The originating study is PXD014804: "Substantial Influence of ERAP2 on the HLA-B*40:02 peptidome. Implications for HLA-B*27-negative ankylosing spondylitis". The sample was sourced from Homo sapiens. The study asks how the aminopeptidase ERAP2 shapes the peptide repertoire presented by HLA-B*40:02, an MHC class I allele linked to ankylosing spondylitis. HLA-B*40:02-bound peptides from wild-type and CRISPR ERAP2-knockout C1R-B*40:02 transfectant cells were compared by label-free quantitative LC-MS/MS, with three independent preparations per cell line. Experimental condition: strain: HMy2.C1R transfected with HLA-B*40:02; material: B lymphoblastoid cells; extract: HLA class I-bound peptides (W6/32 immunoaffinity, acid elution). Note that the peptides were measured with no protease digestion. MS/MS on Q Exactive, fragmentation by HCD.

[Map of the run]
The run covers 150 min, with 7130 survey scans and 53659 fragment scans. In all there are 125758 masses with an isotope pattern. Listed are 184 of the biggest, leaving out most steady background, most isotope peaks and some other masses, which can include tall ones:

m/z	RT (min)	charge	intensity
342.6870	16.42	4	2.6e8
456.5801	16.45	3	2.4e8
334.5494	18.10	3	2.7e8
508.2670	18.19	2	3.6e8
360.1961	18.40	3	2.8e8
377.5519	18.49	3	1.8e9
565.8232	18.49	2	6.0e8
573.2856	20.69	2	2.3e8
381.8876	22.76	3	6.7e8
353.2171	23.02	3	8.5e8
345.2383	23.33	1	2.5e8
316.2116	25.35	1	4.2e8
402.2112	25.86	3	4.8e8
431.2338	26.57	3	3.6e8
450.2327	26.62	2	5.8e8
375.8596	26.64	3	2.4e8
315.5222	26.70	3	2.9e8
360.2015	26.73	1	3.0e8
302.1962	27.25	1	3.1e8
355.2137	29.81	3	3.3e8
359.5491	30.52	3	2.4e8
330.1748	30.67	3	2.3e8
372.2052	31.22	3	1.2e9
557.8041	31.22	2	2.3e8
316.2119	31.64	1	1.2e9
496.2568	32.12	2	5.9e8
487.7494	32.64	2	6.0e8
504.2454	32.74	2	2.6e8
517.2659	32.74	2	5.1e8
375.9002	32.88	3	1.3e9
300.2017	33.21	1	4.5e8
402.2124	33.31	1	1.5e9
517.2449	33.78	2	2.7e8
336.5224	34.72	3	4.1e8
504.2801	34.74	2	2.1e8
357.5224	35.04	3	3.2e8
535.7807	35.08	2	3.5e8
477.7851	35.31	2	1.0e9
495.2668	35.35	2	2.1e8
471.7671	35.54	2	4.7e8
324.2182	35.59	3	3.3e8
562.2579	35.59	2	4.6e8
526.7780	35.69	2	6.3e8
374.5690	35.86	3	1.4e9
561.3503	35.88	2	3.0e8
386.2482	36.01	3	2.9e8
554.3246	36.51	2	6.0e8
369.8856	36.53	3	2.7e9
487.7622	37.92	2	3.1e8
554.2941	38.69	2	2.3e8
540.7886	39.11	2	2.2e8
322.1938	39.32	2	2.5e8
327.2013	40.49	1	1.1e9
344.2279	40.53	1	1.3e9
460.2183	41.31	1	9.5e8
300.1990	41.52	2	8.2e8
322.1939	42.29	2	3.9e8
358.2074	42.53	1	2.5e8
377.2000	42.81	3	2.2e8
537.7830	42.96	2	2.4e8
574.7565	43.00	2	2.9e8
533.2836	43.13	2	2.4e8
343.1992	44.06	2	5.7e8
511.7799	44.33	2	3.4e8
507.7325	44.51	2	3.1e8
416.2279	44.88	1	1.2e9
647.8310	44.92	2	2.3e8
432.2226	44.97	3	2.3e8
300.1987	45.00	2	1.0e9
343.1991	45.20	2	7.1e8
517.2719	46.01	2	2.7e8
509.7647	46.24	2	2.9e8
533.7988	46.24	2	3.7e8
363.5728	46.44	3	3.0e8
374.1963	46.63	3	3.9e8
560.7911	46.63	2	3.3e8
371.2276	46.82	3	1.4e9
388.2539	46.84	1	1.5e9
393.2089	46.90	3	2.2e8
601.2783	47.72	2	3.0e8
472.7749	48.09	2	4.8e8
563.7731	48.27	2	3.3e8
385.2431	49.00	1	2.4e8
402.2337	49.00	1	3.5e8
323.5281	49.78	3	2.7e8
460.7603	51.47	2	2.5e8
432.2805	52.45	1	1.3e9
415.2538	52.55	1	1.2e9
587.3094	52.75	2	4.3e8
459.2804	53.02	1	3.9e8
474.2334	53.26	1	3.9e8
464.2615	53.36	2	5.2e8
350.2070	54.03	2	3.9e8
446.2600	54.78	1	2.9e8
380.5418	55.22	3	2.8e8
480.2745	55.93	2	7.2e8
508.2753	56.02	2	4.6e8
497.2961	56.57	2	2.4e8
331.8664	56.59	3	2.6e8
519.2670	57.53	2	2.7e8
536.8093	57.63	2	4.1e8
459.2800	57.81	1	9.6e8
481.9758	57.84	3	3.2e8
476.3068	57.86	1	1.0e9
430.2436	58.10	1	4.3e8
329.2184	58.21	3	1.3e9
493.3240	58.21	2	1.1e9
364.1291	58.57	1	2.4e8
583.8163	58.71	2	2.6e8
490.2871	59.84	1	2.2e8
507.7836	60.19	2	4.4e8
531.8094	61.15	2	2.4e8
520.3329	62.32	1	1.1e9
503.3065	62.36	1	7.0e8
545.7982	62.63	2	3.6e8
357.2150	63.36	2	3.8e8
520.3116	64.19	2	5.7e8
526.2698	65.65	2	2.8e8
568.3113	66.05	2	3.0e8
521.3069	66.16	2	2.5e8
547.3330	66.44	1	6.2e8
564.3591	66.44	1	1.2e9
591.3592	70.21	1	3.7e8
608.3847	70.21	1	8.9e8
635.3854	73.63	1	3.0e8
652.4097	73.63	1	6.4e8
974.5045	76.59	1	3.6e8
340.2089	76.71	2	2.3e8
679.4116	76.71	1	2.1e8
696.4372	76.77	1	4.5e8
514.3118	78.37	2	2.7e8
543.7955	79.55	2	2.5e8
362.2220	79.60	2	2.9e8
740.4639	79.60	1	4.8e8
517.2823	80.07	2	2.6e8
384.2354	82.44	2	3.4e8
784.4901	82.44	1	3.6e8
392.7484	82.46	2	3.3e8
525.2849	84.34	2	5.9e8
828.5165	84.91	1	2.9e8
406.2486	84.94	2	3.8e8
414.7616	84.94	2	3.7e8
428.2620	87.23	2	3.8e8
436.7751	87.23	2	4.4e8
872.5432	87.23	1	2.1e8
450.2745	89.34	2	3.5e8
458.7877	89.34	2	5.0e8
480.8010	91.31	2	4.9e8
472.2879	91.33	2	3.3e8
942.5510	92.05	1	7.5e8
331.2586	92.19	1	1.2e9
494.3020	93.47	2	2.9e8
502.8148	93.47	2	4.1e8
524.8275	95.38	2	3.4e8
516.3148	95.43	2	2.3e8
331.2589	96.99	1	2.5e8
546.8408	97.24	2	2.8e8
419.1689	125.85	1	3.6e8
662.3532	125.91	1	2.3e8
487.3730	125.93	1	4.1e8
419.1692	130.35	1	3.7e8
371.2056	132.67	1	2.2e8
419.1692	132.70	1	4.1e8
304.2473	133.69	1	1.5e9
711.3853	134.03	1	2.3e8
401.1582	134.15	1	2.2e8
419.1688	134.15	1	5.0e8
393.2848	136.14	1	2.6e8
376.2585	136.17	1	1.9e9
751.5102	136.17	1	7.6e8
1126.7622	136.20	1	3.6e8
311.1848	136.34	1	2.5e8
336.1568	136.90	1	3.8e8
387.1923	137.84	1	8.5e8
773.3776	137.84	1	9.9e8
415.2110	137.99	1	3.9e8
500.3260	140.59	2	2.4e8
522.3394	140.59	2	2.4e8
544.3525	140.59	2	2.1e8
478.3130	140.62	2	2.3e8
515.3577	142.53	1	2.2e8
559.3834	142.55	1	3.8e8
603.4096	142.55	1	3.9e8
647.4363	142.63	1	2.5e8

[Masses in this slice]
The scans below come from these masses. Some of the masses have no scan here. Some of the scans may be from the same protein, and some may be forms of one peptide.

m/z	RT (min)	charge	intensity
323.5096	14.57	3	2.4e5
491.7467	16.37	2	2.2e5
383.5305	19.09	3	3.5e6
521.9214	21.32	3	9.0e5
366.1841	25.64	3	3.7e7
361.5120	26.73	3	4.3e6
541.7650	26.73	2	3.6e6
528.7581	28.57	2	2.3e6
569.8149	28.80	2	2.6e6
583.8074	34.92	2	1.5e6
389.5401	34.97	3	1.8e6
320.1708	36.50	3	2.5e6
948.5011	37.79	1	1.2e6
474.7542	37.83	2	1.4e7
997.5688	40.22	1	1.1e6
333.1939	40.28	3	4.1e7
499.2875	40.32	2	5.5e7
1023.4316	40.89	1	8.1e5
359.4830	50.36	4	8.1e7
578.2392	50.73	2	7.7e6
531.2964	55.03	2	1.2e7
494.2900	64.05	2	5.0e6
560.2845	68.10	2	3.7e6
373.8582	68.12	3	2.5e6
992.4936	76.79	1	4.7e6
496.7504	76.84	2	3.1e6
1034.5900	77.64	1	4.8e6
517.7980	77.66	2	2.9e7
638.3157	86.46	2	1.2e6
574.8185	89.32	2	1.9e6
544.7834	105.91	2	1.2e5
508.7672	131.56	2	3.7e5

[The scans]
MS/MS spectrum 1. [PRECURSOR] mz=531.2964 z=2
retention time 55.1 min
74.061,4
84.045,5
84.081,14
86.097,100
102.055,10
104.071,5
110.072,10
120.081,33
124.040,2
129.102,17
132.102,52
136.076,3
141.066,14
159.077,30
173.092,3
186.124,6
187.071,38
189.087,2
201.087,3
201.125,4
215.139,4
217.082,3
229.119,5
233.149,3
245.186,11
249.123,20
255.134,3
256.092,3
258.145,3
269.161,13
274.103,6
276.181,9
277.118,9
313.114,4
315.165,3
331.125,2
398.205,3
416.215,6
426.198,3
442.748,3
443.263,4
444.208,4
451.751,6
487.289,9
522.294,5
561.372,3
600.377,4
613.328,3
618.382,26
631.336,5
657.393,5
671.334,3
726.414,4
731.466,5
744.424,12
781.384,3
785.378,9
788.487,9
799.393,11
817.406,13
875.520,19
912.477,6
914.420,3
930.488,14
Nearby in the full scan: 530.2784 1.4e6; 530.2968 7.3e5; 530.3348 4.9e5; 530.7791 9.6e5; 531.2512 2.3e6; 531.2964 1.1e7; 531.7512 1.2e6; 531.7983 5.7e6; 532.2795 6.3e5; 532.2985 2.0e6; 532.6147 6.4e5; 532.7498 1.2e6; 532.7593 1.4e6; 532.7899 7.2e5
Matched peaks:
74.06 Imm-T
84.05 Imm-E-18
84.08 Imm-K-17
86.10 Imm-L/I
102.06 Imm-E
132.10 y1
159.08 a2
186.12 internal GK
187.07 b2
189.09 internal ST
215.14 internal TL
217.08 internal ES
245.19 y2
256.09 b3-18
258.15 internal SGL
274.10 b3
313.11 b4-18
315.17 b7^2+
331.13 b4
416.22 a5
426.20 b5-18
444.21 b5
522.29 precursor-18^2+
600.38 y6-18
618.38 y6
731.47 y7
788.49 y8
799.39 b9-18
817.41 b9
875.52 y9
912.48 b10-18
930.49 b10
Ranked matches:
* GESGLGKSTLI (99%)
Protein: Septin-1 (SEPTIN1, Q8WYJ6) (or a close relative)

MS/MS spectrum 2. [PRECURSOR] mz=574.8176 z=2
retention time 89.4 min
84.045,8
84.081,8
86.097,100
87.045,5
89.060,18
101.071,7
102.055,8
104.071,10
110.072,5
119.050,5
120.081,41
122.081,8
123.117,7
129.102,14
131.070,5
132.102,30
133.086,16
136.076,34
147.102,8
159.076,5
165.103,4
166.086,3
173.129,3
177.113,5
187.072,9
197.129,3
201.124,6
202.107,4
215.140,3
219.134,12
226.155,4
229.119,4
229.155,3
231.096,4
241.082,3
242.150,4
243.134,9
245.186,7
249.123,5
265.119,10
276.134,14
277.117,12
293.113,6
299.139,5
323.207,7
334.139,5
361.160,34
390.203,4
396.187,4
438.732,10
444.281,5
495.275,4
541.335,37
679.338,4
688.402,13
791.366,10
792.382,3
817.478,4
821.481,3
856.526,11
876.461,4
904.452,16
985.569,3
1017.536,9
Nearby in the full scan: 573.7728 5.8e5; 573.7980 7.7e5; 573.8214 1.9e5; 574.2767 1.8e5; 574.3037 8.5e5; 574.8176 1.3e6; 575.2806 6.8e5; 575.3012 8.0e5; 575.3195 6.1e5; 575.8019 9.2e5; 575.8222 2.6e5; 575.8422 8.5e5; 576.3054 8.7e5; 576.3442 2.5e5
Matched peaks:
84.05 Imm-E-18
86.10 Imm-L/I
102.06 Imm-E
132.10 y1
136.08 Imm-Y
245.19 y2
265.12 a2
293.11 b2
396.19 b6^2+
791.37 b6
856.53 y7
876.46 a7
904.45 b7
985.57 y8
1017.54 b8
Ranked matches:
* YENLRDILL (95%)
Protein: Serine/threonine-protein kinase VRK1 (VRK1, Q99986)

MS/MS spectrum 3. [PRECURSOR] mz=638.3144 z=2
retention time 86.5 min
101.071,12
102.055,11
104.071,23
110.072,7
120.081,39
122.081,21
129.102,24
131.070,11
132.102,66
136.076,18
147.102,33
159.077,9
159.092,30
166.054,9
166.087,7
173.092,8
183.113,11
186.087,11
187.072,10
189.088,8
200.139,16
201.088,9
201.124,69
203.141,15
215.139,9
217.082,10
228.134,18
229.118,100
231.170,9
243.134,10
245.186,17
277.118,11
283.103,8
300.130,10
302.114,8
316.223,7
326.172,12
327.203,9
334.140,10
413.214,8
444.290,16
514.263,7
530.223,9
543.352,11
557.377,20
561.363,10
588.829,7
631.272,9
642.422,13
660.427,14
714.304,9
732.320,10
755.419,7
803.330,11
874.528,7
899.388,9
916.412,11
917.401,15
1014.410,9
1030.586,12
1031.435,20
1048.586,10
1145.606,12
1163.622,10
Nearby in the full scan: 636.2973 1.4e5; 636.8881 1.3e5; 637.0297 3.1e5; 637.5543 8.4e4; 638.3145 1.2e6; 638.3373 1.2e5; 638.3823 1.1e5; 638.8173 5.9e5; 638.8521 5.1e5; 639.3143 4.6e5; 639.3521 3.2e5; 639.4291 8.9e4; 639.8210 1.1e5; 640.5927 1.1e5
Matched peaks:
101.07 Imm-Q
102.06 Imm-E
132.10 y1
159.09 Imm-W
201.12 a2
229.12 b2
245.19 y2
300.13 internal GQN
413.21 internal GQNL
530.22 b4
631.27 b5
714.30 b6-18
732.32 b6
899.39 b8-18
917.40 b8
1014.41 b9-17
1031.44 b9
Ranked matches:
* VEWDTTGQNLI (99%)
Protein: TBC1 domain family member 31 (TBC1D31, Q96DN5)

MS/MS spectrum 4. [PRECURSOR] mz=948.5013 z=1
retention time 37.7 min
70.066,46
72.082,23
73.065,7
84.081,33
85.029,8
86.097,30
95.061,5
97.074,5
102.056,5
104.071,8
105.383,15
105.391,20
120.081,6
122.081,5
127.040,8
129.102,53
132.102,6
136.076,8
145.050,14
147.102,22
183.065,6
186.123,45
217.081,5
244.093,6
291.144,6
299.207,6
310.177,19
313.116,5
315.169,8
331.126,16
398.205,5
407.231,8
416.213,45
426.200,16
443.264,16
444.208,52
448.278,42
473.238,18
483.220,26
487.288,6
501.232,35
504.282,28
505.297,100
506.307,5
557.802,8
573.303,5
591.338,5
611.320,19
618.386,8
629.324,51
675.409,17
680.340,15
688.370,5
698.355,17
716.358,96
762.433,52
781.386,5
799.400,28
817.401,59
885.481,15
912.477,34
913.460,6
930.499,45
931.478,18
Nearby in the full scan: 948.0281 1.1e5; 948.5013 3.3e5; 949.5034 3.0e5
Relative to scan 1, this peptide measures about 113.08 Da lighter. The peaks in common include scan 1's b4, b5, b9 and y1. Shifted by that mass: scan 1's y6 to 505.30 (y5 here), y7 to 618.39 (y6 here), y8 to 675.41 (y7 here), y9 to 762.43 (y8 here).
Matched peaks:
84.08 Imm-K-17
86.10 Imm-L/I
102.06 Imm-E
132.10 y1
186.12 internal GK
217.08 internal ES
299.21 internal LGK
315.17 internal SGLG
331.13 b4
416.21 a5
426.20 b5-18
444.21 b5
448.28 y4
473.24 a6
483.22 b6-18
487.29 y5-18
501.23 b6
505.30 y5
611.32 b7-18
618.39 y6
629.32 b7
675.41 y7
698.36 b8-18
716.36 b8
762.43 y8
799.40 b9-18
817.40 b9
930.50 precursor-18
931.48 precursor-17
Ranked matches:
* GESGLGKSTL (99%)
Protein: Septin-1 (SEPTIN1, Q8WYJ6) (or a close relative)

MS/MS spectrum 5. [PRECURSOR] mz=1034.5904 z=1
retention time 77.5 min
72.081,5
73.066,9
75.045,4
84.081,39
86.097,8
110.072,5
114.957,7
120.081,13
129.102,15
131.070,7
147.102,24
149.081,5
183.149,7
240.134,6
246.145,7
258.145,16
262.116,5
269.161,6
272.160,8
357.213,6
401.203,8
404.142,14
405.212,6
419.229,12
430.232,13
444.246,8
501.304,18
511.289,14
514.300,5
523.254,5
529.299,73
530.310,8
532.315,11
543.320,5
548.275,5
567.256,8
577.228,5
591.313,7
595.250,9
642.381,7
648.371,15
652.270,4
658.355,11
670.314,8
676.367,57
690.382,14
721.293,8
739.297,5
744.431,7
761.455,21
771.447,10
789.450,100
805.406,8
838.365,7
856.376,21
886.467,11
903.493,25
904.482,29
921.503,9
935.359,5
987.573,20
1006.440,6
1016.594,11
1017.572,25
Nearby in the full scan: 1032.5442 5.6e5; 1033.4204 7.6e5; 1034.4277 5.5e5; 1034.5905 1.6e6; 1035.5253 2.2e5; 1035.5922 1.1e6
Matched peaks:
72.08 Imm-V
84.08 Imm-K-17
86.10 Imm-L/I
120.08 Imm-F
246.15 y2
258.15 b2
272.16 internal TAV
401.20 internal ETAV
419.23 internal TAVF
430.23 b4
501.30 a5
511.29 b5-18
529.30 b5
648.37 a6
658.36 b6-18
676.37 b6
761.46 a7
771.45 b7-18
789.45 b7
886.47 b8-17
903.49 b8
Ranked matches:
* KETAVFINI (99%)
Protein: Glyoxylate reductase/hydroxypyruvate reductase (GRHPR, Q9UBQ7)

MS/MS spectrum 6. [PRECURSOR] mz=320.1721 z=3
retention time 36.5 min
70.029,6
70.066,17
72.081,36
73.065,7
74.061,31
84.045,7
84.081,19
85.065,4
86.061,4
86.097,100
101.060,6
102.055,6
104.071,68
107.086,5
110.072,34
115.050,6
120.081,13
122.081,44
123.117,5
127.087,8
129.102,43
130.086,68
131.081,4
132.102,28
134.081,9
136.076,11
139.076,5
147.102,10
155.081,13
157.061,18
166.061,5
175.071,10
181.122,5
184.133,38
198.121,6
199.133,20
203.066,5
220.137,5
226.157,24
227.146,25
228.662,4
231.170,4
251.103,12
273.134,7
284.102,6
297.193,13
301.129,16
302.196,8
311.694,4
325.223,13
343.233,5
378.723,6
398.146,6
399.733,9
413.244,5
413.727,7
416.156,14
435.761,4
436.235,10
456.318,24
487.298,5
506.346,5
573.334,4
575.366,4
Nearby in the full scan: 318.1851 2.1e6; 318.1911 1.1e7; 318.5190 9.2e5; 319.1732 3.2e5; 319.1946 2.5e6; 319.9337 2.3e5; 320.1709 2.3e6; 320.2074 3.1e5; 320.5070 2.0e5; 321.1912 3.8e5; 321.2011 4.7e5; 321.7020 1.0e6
Matched peaks:
70.07 Imm-P
72.08 Imm-V
84.08 Imm-K-17
86.10 Imm-L/I
110.07 Imm-H
132.10 y1
136.08 Imm-Y
175.07 a2
203.07 b2
228.66 y4^2+
231.17 y2
297.19 y5^2+
325.22 internal PKV
378.72 y6^2+
416.16 internal DYH
436.24 y7^2+
456.32 y4
Ranked matches:
* SDYHPKVL (99%)
Protein: TBC1 domain family member 31 (TBC1D31, Q96DN5)

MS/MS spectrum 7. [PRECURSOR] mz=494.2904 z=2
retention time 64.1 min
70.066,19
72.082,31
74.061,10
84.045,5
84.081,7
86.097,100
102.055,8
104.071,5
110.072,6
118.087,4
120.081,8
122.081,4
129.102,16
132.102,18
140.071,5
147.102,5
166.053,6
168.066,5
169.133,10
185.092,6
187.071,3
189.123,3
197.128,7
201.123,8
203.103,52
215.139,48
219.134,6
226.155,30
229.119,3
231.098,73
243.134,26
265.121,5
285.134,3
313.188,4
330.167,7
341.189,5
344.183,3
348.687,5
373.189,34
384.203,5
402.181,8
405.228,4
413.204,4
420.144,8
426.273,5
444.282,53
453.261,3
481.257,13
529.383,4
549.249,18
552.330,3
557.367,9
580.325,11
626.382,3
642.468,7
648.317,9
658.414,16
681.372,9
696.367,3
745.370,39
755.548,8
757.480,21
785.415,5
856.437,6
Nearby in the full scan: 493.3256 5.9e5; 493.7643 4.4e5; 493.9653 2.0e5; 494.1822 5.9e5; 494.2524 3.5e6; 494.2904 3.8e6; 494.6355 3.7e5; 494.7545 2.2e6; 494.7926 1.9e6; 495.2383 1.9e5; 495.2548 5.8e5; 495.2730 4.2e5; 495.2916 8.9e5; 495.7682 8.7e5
Matched peaks:
70.07 Imm-P
72.08 Imm-V
74.06 a1
84.05 Imm-E-18
84.08 Imm-K-17
86.10 Imm-L/I
102.06 Imm-E
132.10 y1
197.13 internal TL-18
201.12 y2-18
203.10 a2
215.14 internal TL
219.13 y2
226.16 internal PK
229.12 internal EV
231.10 b2
313.19 internal PKS
330.17 b3
413.20 b4-18
426.27 y4-18
444.28 y4
557.37 y5
658.41 y6
757.48 y7
Ranked matches:
* TEVTLPKSI (99%)
Protein: Protein downstream neighbor of Son (DONSON, Q9NYP3)

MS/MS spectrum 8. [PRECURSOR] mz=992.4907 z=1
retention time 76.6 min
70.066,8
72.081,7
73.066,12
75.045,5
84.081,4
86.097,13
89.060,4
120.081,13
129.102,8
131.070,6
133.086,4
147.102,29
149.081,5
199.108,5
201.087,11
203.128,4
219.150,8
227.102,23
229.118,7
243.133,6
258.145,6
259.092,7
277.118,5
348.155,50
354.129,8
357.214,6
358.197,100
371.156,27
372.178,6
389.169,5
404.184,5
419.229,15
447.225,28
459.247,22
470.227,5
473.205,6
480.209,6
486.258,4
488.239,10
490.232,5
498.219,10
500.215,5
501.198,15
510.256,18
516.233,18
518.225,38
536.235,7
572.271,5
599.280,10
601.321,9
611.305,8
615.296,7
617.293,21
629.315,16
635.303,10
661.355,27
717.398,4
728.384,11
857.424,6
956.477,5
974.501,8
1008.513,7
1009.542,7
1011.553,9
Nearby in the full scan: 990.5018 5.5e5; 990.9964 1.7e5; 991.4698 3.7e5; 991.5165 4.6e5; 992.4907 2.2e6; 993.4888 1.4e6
Matched peaks:
70.07 Imm-P
72.08 Imm-V
86.10 Imm-L/I
120.08 Imm-F
201.09 b2
243.13 y2-18
348.16 b3
358.20 y3
419.23 a4
447.23 b4
459.25 y4
617.29 b6-18
635.30 b6
Ranked matches:
* AEFVSTPEL (99%)
Protein: Glyoxylate reductase/hydroxypyruvate reductase (GRHPR, Q9UBQ7)

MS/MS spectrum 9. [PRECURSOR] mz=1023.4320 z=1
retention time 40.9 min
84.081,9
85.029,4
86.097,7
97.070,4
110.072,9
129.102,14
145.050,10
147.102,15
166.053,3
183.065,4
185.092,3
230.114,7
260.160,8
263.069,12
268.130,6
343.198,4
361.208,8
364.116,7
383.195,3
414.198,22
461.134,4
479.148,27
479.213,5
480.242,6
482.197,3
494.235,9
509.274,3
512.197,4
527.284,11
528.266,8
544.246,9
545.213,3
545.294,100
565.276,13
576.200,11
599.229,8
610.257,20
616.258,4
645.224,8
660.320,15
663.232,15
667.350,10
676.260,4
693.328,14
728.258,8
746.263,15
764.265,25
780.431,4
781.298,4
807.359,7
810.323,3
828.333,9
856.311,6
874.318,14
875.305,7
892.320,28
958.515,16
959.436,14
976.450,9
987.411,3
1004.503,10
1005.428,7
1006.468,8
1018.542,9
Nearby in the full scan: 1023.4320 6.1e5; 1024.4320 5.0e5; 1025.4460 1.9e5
Matched peaks:
86.10 Imm-L/I
185.09 internal PS
230.11 internal TQ
260.16 y2
263.07 internal M(+15.99)D
343.20 y3-18
361.21 y3
364.12 b3
414.20 internal PSTQ
461.13 b4-18
479.15 b4
512.20 b5-64
527.28 y5-18
528.27 y5-17
545.29 y5
576.20 b5
599.23 b6-64
645.22 b6-18
660.32 y6
663.23 b6
746.26 b7-18
764.27 b7
807.36 y7
828.33 b8-64
874.32 b8-18
875.31 b8-17
892.32 b8
959.44 precursor-64
1005.43 precursor-18
Ranked matches:
* SEM(+15.99)DPSTQI (99%)
Protein: TBC1 domain family member 31 (TBC1D31, Q96DN5)

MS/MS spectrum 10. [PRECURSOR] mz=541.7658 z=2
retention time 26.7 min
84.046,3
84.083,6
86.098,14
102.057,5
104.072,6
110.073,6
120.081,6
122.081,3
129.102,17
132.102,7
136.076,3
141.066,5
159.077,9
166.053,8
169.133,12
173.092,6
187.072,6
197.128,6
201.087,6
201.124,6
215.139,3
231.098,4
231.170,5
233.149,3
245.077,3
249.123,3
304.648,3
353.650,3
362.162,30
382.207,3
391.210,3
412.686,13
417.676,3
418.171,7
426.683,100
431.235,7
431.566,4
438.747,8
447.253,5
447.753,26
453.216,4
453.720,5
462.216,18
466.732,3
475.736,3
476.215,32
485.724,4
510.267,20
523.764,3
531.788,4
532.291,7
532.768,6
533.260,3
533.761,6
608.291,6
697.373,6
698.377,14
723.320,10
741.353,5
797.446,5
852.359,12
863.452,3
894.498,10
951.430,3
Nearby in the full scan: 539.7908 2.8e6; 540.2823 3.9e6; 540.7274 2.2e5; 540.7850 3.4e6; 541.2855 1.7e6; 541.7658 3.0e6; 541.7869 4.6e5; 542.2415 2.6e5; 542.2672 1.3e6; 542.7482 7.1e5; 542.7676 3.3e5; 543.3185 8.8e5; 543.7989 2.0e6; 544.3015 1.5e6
Matched peaks:
86.10 Imm-L/I
110.07 Imm-H
132.10 y1
173.09 a2
201.09 b2
231.17 y2
245.08 internal DE
304.65 b5^2+
353.65 b6-17^2+
362.16 b6^2+
417.68 b7-18^2+
418.17 b7-17^2+
426.68 b7^2+
453.22 b4-18
476.22 b8^2+
608.29 b5
723.32 b6
852.36 b7
951.43 b8
Ranked matches:
* AERNHDEVL (99%)
Protein: Ankyrin repeat and SOCS box protein 2 (ASB2, Q96Q27)

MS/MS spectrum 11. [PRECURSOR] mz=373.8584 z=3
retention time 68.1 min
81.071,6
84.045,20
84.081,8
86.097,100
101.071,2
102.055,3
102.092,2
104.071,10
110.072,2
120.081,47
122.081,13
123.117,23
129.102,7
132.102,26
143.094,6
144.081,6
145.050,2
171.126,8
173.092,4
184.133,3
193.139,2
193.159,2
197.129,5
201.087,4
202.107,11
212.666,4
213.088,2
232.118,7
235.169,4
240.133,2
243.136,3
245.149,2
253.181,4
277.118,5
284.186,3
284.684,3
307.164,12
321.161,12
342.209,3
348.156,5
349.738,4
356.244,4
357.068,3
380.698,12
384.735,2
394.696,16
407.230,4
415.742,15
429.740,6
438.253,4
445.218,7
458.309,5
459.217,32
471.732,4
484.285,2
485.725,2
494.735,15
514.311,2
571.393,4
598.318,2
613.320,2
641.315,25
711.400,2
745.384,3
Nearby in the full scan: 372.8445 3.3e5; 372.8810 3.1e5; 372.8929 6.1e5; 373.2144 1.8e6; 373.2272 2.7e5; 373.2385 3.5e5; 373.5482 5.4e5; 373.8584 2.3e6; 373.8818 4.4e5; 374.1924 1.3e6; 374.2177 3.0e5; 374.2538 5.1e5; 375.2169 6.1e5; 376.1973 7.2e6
Matched peaks:
84.05 Imm-E-18
86.10 Imm-L/I
102.06 Imm-E
110.07 Imm-H
120.08 Imm-F
132.10 y1
173.09 a2
201.09 b2
277.12 internal FE
307.16 y7^3+
321.16 b5^2+
348.16 internal FEA
394.70 b6^2+
459.22 b7^2+
485.73 b8-18^2+
494.74 b8^2+
613.32 a5
641.32 b5
Ranked matches:
* AERFHFEAL (99%)
Protein: RAS protein activator like-3 (RASAL3, Q86YV0)

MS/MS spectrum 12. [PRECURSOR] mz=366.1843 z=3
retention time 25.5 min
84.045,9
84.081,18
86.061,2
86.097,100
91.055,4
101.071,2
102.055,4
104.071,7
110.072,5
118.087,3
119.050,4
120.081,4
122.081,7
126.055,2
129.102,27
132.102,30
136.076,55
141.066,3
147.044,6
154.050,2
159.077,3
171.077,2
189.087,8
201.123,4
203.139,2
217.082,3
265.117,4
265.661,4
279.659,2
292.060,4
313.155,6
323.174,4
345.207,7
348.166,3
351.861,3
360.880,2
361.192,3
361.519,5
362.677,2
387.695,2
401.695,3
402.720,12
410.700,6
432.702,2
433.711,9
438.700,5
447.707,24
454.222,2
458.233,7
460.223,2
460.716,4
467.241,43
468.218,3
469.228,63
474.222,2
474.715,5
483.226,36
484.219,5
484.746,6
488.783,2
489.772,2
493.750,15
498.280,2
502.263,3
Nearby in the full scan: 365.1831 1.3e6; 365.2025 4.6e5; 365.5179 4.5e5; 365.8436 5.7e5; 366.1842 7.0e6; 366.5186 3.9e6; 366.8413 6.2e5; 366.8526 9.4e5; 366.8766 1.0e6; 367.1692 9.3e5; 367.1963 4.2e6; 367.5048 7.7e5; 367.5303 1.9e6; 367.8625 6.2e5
Matched peaks:
84.05 Imm-E-18
86.10 Imm-L/I
102.06 Imm-E
132.10 y1
136.08 Imm-Y
141.07 internal SA-18
159.08 internal SA
203.14 y2
265.12 a2
345.21 y6^2+
402.72 y7^2+
438.70 b7-18^2+
447.71 b7^2+
458.23 y8-18^2+
467.24 y8^2+
474.22 b8-18^2+
474.72 b8-17^2+
483.23 b8^2+
Ranked matches:
* YEDRRSSAL (99%)
Protein: Ankyrin repeat and SOCS box protein 2 (ASB2, Q96Q27)

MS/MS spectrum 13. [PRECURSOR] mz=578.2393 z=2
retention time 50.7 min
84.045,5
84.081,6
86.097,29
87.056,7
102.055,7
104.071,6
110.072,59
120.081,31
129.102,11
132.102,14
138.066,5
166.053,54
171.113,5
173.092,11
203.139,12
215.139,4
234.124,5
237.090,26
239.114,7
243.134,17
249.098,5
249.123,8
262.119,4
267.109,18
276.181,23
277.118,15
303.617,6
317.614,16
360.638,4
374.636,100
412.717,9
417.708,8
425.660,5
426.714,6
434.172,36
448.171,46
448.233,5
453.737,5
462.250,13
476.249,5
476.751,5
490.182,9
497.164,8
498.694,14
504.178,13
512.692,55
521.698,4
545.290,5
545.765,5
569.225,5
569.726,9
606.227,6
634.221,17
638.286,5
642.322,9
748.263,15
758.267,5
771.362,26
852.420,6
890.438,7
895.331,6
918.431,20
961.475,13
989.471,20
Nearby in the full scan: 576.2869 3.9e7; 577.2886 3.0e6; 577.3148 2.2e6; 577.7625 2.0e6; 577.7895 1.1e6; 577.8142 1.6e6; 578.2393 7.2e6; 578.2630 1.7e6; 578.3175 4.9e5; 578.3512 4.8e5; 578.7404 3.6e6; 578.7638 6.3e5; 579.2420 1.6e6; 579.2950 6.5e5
Matched peaks:
84.05 Imm-E-18
86.10 Imm-L/I
87.06 Imm-N
102.06 Imm-E
110.07 Imm-H
120.08 Imm-F
132.10 y1
234.12 internal NF-28
239.11 a2
243.13 y2-18
249.10 b2-18
249.12 internal FE-28
262.12 internal NF
267.11 b2
277.12 internal FE
317.61 b5^2+
374.64 b6^2+
448.17 b7^2+
497.16 b4
504.18 b8-17^2+
512.69 b8^2+
569.73 precursor-17^2+
606.23 a5
634.22 b5
748.26 b6
895.33 b7
Ranked matches:
* HEDDHNFEL (99%)
Protein: Atlastin-2 (ATL2, Q8NHH9)

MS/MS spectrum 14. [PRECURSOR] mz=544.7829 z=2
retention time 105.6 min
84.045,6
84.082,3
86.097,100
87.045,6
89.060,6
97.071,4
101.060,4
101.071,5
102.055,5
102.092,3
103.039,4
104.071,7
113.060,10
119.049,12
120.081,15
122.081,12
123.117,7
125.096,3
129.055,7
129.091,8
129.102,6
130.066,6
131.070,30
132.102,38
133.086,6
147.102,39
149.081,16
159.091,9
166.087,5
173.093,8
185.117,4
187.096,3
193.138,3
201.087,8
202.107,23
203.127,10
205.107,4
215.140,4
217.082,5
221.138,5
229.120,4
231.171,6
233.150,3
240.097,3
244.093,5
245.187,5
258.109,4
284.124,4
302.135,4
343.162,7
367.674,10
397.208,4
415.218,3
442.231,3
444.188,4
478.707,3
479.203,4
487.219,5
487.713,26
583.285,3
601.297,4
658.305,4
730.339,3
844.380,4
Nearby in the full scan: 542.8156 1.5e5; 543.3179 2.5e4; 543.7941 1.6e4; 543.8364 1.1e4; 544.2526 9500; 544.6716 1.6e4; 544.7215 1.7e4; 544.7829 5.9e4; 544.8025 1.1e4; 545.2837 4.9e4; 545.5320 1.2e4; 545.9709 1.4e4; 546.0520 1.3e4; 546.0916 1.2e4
Matched peaks:
84.05 Imm-E-18
86.10 Imm-L/I
101.07 Imm-Q
102.06 Imm-E
132.10 y1
159.09 Imm-W
173.09 a2
201.09 b2
231.17 y2
284.12 b3-18
302.14 b3
397.21 b4-18
415.22 b4
444.19 internal WEQ
583.29 b5-18
601.30 b5
730.34 b6
Ranked matches:
* AETLWEQVL (99%)
Protein: Atlastin-2 (ATL2, Q8NHH9)

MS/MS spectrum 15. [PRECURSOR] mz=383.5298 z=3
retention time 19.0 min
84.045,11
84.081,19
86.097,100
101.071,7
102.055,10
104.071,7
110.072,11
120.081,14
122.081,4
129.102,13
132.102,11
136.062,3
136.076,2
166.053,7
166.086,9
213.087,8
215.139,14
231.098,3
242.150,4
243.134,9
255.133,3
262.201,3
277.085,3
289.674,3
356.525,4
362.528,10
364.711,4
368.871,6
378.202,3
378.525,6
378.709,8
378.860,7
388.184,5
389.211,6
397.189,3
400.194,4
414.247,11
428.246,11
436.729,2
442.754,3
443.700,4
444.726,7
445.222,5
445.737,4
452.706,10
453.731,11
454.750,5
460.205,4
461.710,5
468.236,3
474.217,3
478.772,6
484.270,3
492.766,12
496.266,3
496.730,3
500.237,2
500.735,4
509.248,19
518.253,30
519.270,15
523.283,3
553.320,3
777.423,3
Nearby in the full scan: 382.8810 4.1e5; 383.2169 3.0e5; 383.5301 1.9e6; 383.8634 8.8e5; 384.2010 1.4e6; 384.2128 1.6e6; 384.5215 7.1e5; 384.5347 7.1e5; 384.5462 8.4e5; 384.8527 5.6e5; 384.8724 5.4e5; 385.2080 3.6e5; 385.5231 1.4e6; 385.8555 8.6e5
Matched peaks:
84.05 Imm-E-18
86.10 Imm-L/I
101.07 Imm-Q
102.06 Imm-E
110.07 Imm-H
132.10 y1
215.14 a2
242.15 y2-18
243.13 b2
389.21 y6^2+
444.73 y7-18^2+
445.22 b7^2+
453.73 y7^2+
500.24 b8-18^2+
500.74 b8-17^2+
509.25 b8^2+
518.25 y8^2+
553.32 y4
Ranked matches:
* LEESHRHQL (90%)
Protein: Pericentrin (PCNT, O95613)

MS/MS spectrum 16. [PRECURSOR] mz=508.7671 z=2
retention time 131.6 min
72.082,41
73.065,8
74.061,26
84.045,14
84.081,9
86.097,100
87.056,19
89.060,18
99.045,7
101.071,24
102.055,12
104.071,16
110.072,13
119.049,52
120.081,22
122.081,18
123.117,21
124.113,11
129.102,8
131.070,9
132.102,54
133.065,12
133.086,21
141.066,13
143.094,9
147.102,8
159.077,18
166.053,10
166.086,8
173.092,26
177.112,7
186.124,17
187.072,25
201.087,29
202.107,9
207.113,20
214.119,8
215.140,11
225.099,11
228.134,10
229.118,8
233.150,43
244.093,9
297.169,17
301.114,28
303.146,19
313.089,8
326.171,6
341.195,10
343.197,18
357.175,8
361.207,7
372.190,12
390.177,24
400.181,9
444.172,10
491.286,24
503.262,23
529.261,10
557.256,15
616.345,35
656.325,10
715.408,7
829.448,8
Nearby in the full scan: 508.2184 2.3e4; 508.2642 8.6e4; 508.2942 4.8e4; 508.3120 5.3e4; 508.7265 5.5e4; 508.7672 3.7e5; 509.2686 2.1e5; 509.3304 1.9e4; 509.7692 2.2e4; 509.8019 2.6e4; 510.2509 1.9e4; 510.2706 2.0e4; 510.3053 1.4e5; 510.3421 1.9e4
Matched peaks:
72.08 Imm-V
74.06 Imm-T
84.05 Imm-E-18
86.10 Imm-L/I
101.07 Imm-Q
102.06 Imm-E
132.10 y1
173.09 a2
201.09 b2
215.14 y2-18
233.15 y2
343.20 y3-18
357.18 internal QDL
361.21 y3
444.17 b4
529.26 a5
557.26 b5
656.33 b6
Ranked matches:
* AEQDLVQTL (99%)
Protein: Serine/threonine-protein kinase 26 (STK26, Q9P289)

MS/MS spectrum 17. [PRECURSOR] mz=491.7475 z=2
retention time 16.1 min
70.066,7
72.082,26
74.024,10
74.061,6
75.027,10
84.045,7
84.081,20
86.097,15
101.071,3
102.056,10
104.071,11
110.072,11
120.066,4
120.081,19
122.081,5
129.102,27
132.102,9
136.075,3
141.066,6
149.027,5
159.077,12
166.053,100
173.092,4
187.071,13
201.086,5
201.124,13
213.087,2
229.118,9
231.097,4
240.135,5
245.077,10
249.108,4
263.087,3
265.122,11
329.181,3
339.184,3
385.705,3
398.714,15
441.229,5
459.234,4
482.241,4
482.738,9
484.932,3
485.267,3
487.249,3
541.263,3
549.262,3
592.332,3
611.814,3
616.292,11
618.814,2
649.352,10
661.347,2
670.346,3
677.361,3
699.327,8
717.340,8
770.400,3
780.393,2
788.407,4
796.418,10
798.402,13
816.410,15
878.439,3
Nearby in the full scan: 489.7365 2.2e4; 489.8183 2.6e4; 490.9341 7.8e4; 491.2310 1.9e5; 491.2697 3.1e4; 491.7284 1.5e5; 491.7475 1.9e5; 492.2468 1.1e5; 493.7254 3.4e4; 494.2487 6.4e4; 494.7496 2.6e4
Matched peaks:
74.06 Imm-T
84.05 Imm-E-18
84.08 Imm-K-17
102.06 y1-18
120.07 y1
120.08 Imm-F
159.08 a2
187.07 b2
398.71 y7^2+
482.74 precursor-18^2+
592.33 y5
649.35 y6
796.42 y7
Ranked matches:
* GEFGSEKKT (98%)
Protein: Pericentrin (PCNT, O95613)

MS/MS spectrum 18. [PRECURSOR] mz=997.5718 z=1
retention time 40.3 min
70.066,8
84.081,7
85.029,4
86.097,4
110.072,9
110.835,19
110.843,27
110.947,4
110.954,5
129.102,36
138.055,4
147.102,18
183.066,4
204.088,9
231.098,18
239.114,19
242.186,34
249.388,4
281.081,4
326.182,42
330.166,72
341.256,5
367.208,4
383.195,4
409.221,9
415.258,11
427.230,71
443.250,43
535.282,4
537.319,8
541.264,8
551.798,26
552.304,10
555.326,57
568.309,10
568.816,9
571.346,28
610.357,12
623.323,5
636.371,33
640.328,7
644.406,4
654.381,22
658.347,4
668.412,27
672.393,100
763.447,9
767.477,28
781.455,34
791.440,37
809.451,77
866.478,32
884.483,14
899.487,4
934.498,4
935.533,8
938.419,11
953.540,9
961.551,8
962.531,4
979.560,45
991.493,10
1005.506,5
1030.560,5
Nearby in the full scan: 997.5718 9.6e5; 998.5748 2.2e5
Matched peaks:
84.08 Imm-K-17
86.10 Imm-L/I
110.07 Imm-H
231.10 b2
239.11 internal TH
242.19 internal LK
326.18 y3
330.17 b3
341.26 internal VLK
367.21 internal KTH
409.22 y4-18
415.26 a4
427.23 y4
443.25 b4
537.32 y5-18
555.33 y5
571.35 b5
654.38 b6-18
668.41 y6
672.39 b6
767.48 y7
781.46 a7
791.44 b7-18
809.45 b7
866.48 b8
979.56 precursor-18
Ranked matches:
* TEVLKTHGL (99%)
Protein: Large ribosomal subunit protein uL13 (RPL13A, P40429)

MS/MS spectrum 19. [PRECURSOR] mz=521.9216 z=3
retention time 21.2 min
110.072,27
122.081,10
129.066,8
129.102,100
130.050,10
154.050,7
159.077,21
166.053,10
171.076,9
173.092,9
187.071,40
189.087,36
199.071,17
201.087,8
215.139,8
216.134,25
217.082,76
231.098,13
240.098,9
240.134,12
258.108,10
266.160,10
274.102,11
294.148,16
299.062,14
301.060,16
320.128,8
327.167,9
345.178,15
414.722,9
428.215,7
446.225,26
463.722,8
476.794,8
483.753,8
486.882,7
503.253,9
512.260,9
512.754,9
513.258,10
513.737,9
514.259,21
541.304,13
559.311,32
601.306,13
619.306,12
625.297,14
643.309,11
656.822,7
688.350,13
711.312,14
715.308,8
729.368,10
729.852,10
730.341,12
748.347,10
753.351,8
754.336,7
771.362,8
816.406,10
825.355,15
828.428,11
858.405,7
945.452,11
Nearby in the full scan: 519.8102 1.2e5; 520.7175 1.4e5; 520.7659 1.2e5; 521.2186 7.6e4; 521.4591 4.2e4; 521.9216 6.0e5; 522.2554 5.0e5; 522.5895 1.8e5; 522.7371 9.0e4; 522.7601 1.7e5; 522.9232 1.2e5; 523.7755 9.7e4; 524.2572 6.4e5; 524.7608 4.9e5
Matched peaks: none
Ranked matches: unidentified

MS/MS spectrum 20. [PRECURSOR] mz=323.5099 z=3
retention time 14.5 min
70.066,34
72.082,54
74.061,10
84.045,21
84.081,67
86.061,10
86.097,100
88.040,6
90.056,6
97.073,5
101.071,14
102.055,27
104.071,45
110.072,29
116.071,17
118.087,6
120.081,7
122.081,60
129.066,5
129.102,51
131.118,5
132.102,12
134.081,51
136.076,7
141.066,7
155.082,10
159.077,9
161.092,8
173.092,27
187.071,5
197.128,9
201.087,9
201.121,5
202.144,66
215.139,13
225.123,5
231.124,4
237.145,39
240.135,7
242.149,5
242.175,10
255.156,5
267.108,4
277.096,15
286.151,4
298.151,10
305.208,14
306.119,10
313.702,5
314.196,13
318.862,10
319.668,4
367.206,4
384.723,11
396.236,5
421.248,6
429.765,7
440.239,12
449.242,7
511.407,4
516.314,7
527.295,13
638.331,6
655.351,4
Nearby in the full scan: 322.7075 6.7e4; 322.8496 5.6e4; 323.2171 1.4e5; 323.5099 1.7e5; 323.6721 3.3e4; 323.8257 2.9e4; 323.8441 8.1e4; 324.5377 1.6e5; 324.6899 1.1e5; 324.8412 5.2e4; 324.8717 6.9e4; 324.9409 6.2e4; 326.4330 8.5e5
Matched peaks:
74.06 Imm-T
84.05 Imm-E-18
84.08 Imm-K-17
86.10 Imm-L/I
90.06 y1
101.07 Imm-Q
102.06 Imm-E
110.07 Imm-H
161.09 y2
173.09 a2
201.09 b2
298.15 y3
319.67 y6-17^2+
384.72 y7^2+
440.24 b8^2+
449.24 y8^2+
527.30 y5
638.33 y6-17
655.35 y6
Ranked matches:
* AELQTKHAA (99%)
Protein: Pericentrin (PCNT, O95613)

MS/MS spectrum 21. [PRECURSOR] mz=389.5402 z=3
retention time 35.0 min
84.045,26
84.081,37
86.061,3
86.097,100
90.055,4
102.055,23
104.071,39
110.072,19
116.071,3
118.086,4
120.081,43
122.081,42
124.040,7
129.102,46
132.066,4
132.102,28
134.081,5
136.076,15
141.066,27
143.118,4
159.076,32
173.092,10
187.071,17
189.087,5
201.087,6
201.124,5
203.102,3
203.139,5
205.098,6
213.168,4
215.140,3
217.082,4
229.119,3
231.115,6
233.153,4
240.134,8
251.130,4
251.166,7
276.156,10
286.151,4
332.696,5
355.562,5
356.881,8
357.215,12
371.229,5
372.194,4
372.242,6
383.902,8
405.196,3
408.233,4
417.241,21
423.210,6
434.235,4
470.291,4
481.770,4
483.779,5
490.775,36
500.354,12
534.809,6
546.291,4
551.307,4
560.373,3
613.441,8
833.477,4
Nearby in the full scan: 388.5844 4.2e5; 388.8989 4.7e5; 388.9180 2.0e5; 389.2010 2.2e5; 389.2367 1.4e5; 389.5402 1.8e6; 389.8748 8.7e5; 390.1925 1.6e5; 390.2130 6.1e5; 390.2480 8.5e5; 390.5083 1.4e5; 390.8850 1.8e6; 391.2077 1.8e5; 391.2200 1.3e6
Compared with scan 17, this peptide measures about 184.12 Da heavier. Shared peaks include that scan's b2. Moved by the same mass, divided by the ion's charge: scan 17's y6 to 833.48 (y8 here), y7^2+ to 490.78 (y9^2+ here).
Matched peaks:
84.05 Imm-E-18
84.08 Imm-K-17
86.10 Imm-L/I
102.06 Imm-E
120.08 Imm-F
132.10 y1
159.08 a2
187.07 b2
203.14 y2
408.23 y8-18^2+
417.24 y8^2+
423.21 b8-18^2+
481.77 y9-18^2+
490.78 y9^2+
546.29 y10-18^2+
560.37 y5
833.48 y8
Ranked matches:
* GEFGSEKKTAL (98%)
Protein: Pericentrin (PCNT, O95613)

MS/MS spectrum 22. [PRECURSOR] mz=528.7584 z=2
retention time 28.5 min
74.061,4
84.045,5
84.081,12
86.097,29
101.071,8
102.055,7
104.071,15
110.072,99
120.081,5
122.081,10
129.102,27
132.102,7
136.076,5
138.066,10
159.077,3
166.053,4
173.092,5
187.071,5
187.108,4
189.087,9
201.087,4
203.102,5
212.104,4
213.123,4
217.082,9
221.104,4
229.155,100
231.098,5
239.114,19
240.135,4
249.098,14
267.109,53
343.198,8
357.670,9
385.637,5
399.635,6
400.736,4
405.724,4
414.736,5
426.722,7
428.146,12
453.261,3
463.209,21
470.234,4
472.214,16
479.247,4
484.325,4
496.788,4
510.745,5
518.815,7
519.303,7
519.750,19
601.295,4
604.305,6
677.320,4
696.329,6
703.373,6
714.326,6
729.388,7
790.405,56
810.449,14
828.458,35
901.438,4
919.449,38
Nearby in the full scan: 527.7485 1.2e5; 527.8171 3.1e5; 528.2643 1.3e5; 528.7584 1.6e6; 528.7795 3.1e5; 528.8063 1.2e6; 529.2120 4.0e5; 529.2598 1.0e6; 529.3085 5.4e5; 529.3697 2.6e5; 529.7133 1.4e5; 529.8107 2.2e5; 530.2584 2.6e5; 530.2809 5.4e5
Matched peaks:
84.05 Imm-E-18
86.10 Imm-L/I
102.06 Imm-E
110.07 Imm-H
132.10 y1
187.11 internal SV
189.09 internal ES-28
217.08 internal ES
239.11 a2
249.10 b2-18
267.11 b2
463.21 b8^2+
519.75 precursor-18^2+
604.31 y5
703.37 y6
790.41 y7
901.44 y8-18
919.45 y8
Ranked matches:
* HESVSRNDL (99%)
Protein: Ankyrin repeat and SOCS box protein 2 (ASB2, Q96Q27)

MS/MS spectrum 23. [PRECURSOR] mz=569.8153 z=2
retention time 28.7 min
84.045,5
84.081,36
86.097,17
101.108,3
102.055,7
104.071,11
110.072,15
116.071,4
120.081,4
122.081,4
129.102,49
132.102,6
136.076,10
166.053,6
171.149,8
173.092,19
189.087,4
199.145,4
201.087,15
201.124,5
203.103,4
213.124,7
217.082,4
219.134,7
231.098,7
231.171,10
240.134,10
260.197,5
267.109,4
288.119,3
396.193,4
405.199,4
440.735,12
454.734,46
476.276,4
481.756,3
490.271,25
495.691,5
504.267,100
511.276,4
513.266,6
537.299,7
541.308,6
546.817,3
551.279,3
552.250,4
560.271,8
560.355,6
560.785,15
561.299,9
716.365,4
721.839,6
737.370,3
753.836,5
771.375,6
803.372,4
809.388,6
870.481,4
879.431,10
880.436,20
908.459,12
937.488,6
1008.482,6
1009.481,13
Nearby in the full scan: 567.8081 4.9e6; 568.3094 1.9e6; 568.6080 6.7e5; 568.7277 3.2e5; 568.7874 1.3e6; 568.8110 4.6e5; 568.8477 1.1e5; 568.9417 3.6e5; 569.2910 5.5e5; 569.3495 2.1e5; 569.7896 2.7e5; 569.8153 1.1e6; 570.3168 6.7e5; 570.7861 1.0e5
Matched peaks:
84.05 Imm-E-18
84.08 Imm-K-17
86.10 Imm-L/I
101.11 Imm-K
102.06 Imm-E
110.07 Imm-H
132.10 y1
231.17 y2
267.11 b2
396.19 b6-18^2+
405.20 b6^2+
454.73 b7^2+
504.27 b8^2+
552.25 b4
561.30 precursor-17^2+
809.39 b6
908.46 b7
Ranked matches:
* HEREKEVVL (99%)
Protein: TNFAIP3-interacting protein 2 (TNIP2, Q8NFZ5)

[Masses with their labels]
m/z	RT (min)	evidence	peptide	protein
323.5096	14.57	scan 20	AELQTKHAA	PCNT
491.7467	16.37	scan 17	GEFGSEKKT	PCNT
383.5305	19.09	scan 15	LEESHRHQL	PCNT
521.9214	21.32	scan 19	unknown	-
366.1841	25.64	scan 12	YEDRRSSAL	ASB2
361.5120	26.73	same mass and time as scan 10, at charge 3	AERNHDEVL	ASB2
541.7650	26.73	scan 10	AERNHDEVL	ASB2
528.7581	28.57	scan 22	HESVSRNDL	ASB2
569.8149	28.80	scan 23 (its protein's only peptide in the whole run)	HEREKEVVL	TNIP2 (rests on one peptide)
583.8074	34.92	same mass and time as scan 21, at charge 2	GEFGSEKKTAL	PCNT
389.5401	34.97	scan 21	GEFGSEKKTAL	PCNT
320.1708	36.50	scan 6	SDYHPKVL	TBC1D31
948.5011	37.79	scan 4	GESGLGKSTL	SEPTIN1 (or a close relative)
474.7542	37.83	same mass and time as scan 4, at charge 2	GESGLGKSTL	SEPTIN1 (or a close relative)
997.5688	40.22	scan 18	TEVLKTHGL	RPL13A
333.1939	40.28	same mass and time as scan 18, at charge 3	TEVLKTHGL	RPL13A
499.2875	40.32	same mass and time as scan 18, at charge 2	TEVLKTHGL	RPL13A
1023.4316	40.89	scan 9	SEM(+15.99)DPSTQI	TBC1D31
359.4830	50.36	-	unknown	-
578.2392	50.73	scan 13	HEDDHNFEL	ATL2
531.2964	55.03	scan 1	GESGLGKSTLI	SEPTIN1 (or a close relative)
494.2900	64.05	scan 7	TEVTLPKSI	DONSON
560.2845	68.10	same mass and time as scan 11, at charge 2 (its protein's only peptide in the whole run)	AERFHFEAL	RASAL3 (rests on one peptide)
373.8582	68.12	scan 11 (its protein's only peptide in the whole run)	AERFHFEAL	RASAL3 (rests on one peptide)
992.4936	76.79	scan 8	AEFVSTPEL	GRHPR
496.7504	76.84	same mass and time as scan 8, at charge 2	AEFVSTPEL	GRHPR
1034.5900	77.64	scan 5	KETAVFINI	GRHPR
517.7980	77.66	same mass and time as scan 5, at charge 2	KETAVFINI	GRHPR
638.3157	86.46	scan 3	VEWDTTGQNLI	TBC1D31
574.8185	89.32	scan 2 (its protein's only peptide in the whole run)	YENLRDILL	VRK1 (rests on one peptide)
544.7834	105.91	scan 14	AETLWEQVL	ATL2
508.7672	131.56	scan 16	AEQDLVQTL	STK26

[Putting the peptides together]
- Scans 1 and 4: 2 peptides of Septin-1 (SEPTIN1, Q8WYJ6). These scans cover residues 37-47 of its 372 residues. Each could also come from a close relative.
- Scans 3, 6 and 9: 3 peptides of TBC1 domain family member 31 (TBC1D31, Q96DN5). These scans cover residues 36-43, 1015-1023 and 1030-1040 of its 1066 residues.
- Scans 5 and 8: 2 peptides of Glyoxylate reductase/hydroxypyruvate reductase (GRHPR, Q9UBQ7). These scans cover residues 197-205 and 235-243 of its 328 residues.
- Scans 10, 12 and 22: 3 peptides of Ankyrin repeat and SOCS box protein 2 (ASB2, Q96Q27). These scans cover residues 243-251, 377-385 and 407-415 of its 635 residues.
- Scans 13 and 14: 2 peptides of Atlastin-2 (ATL2, Q8NHH9). These scans cover residues 67-75 and 538-546 of its 583 residues.
- Scans 15, 17, 20 and 21: 4 peptides of Pericentrin (PCNT, O95613). These scans cover residues 597-605, 947-955 and 1056-1066 of its 3336 residues.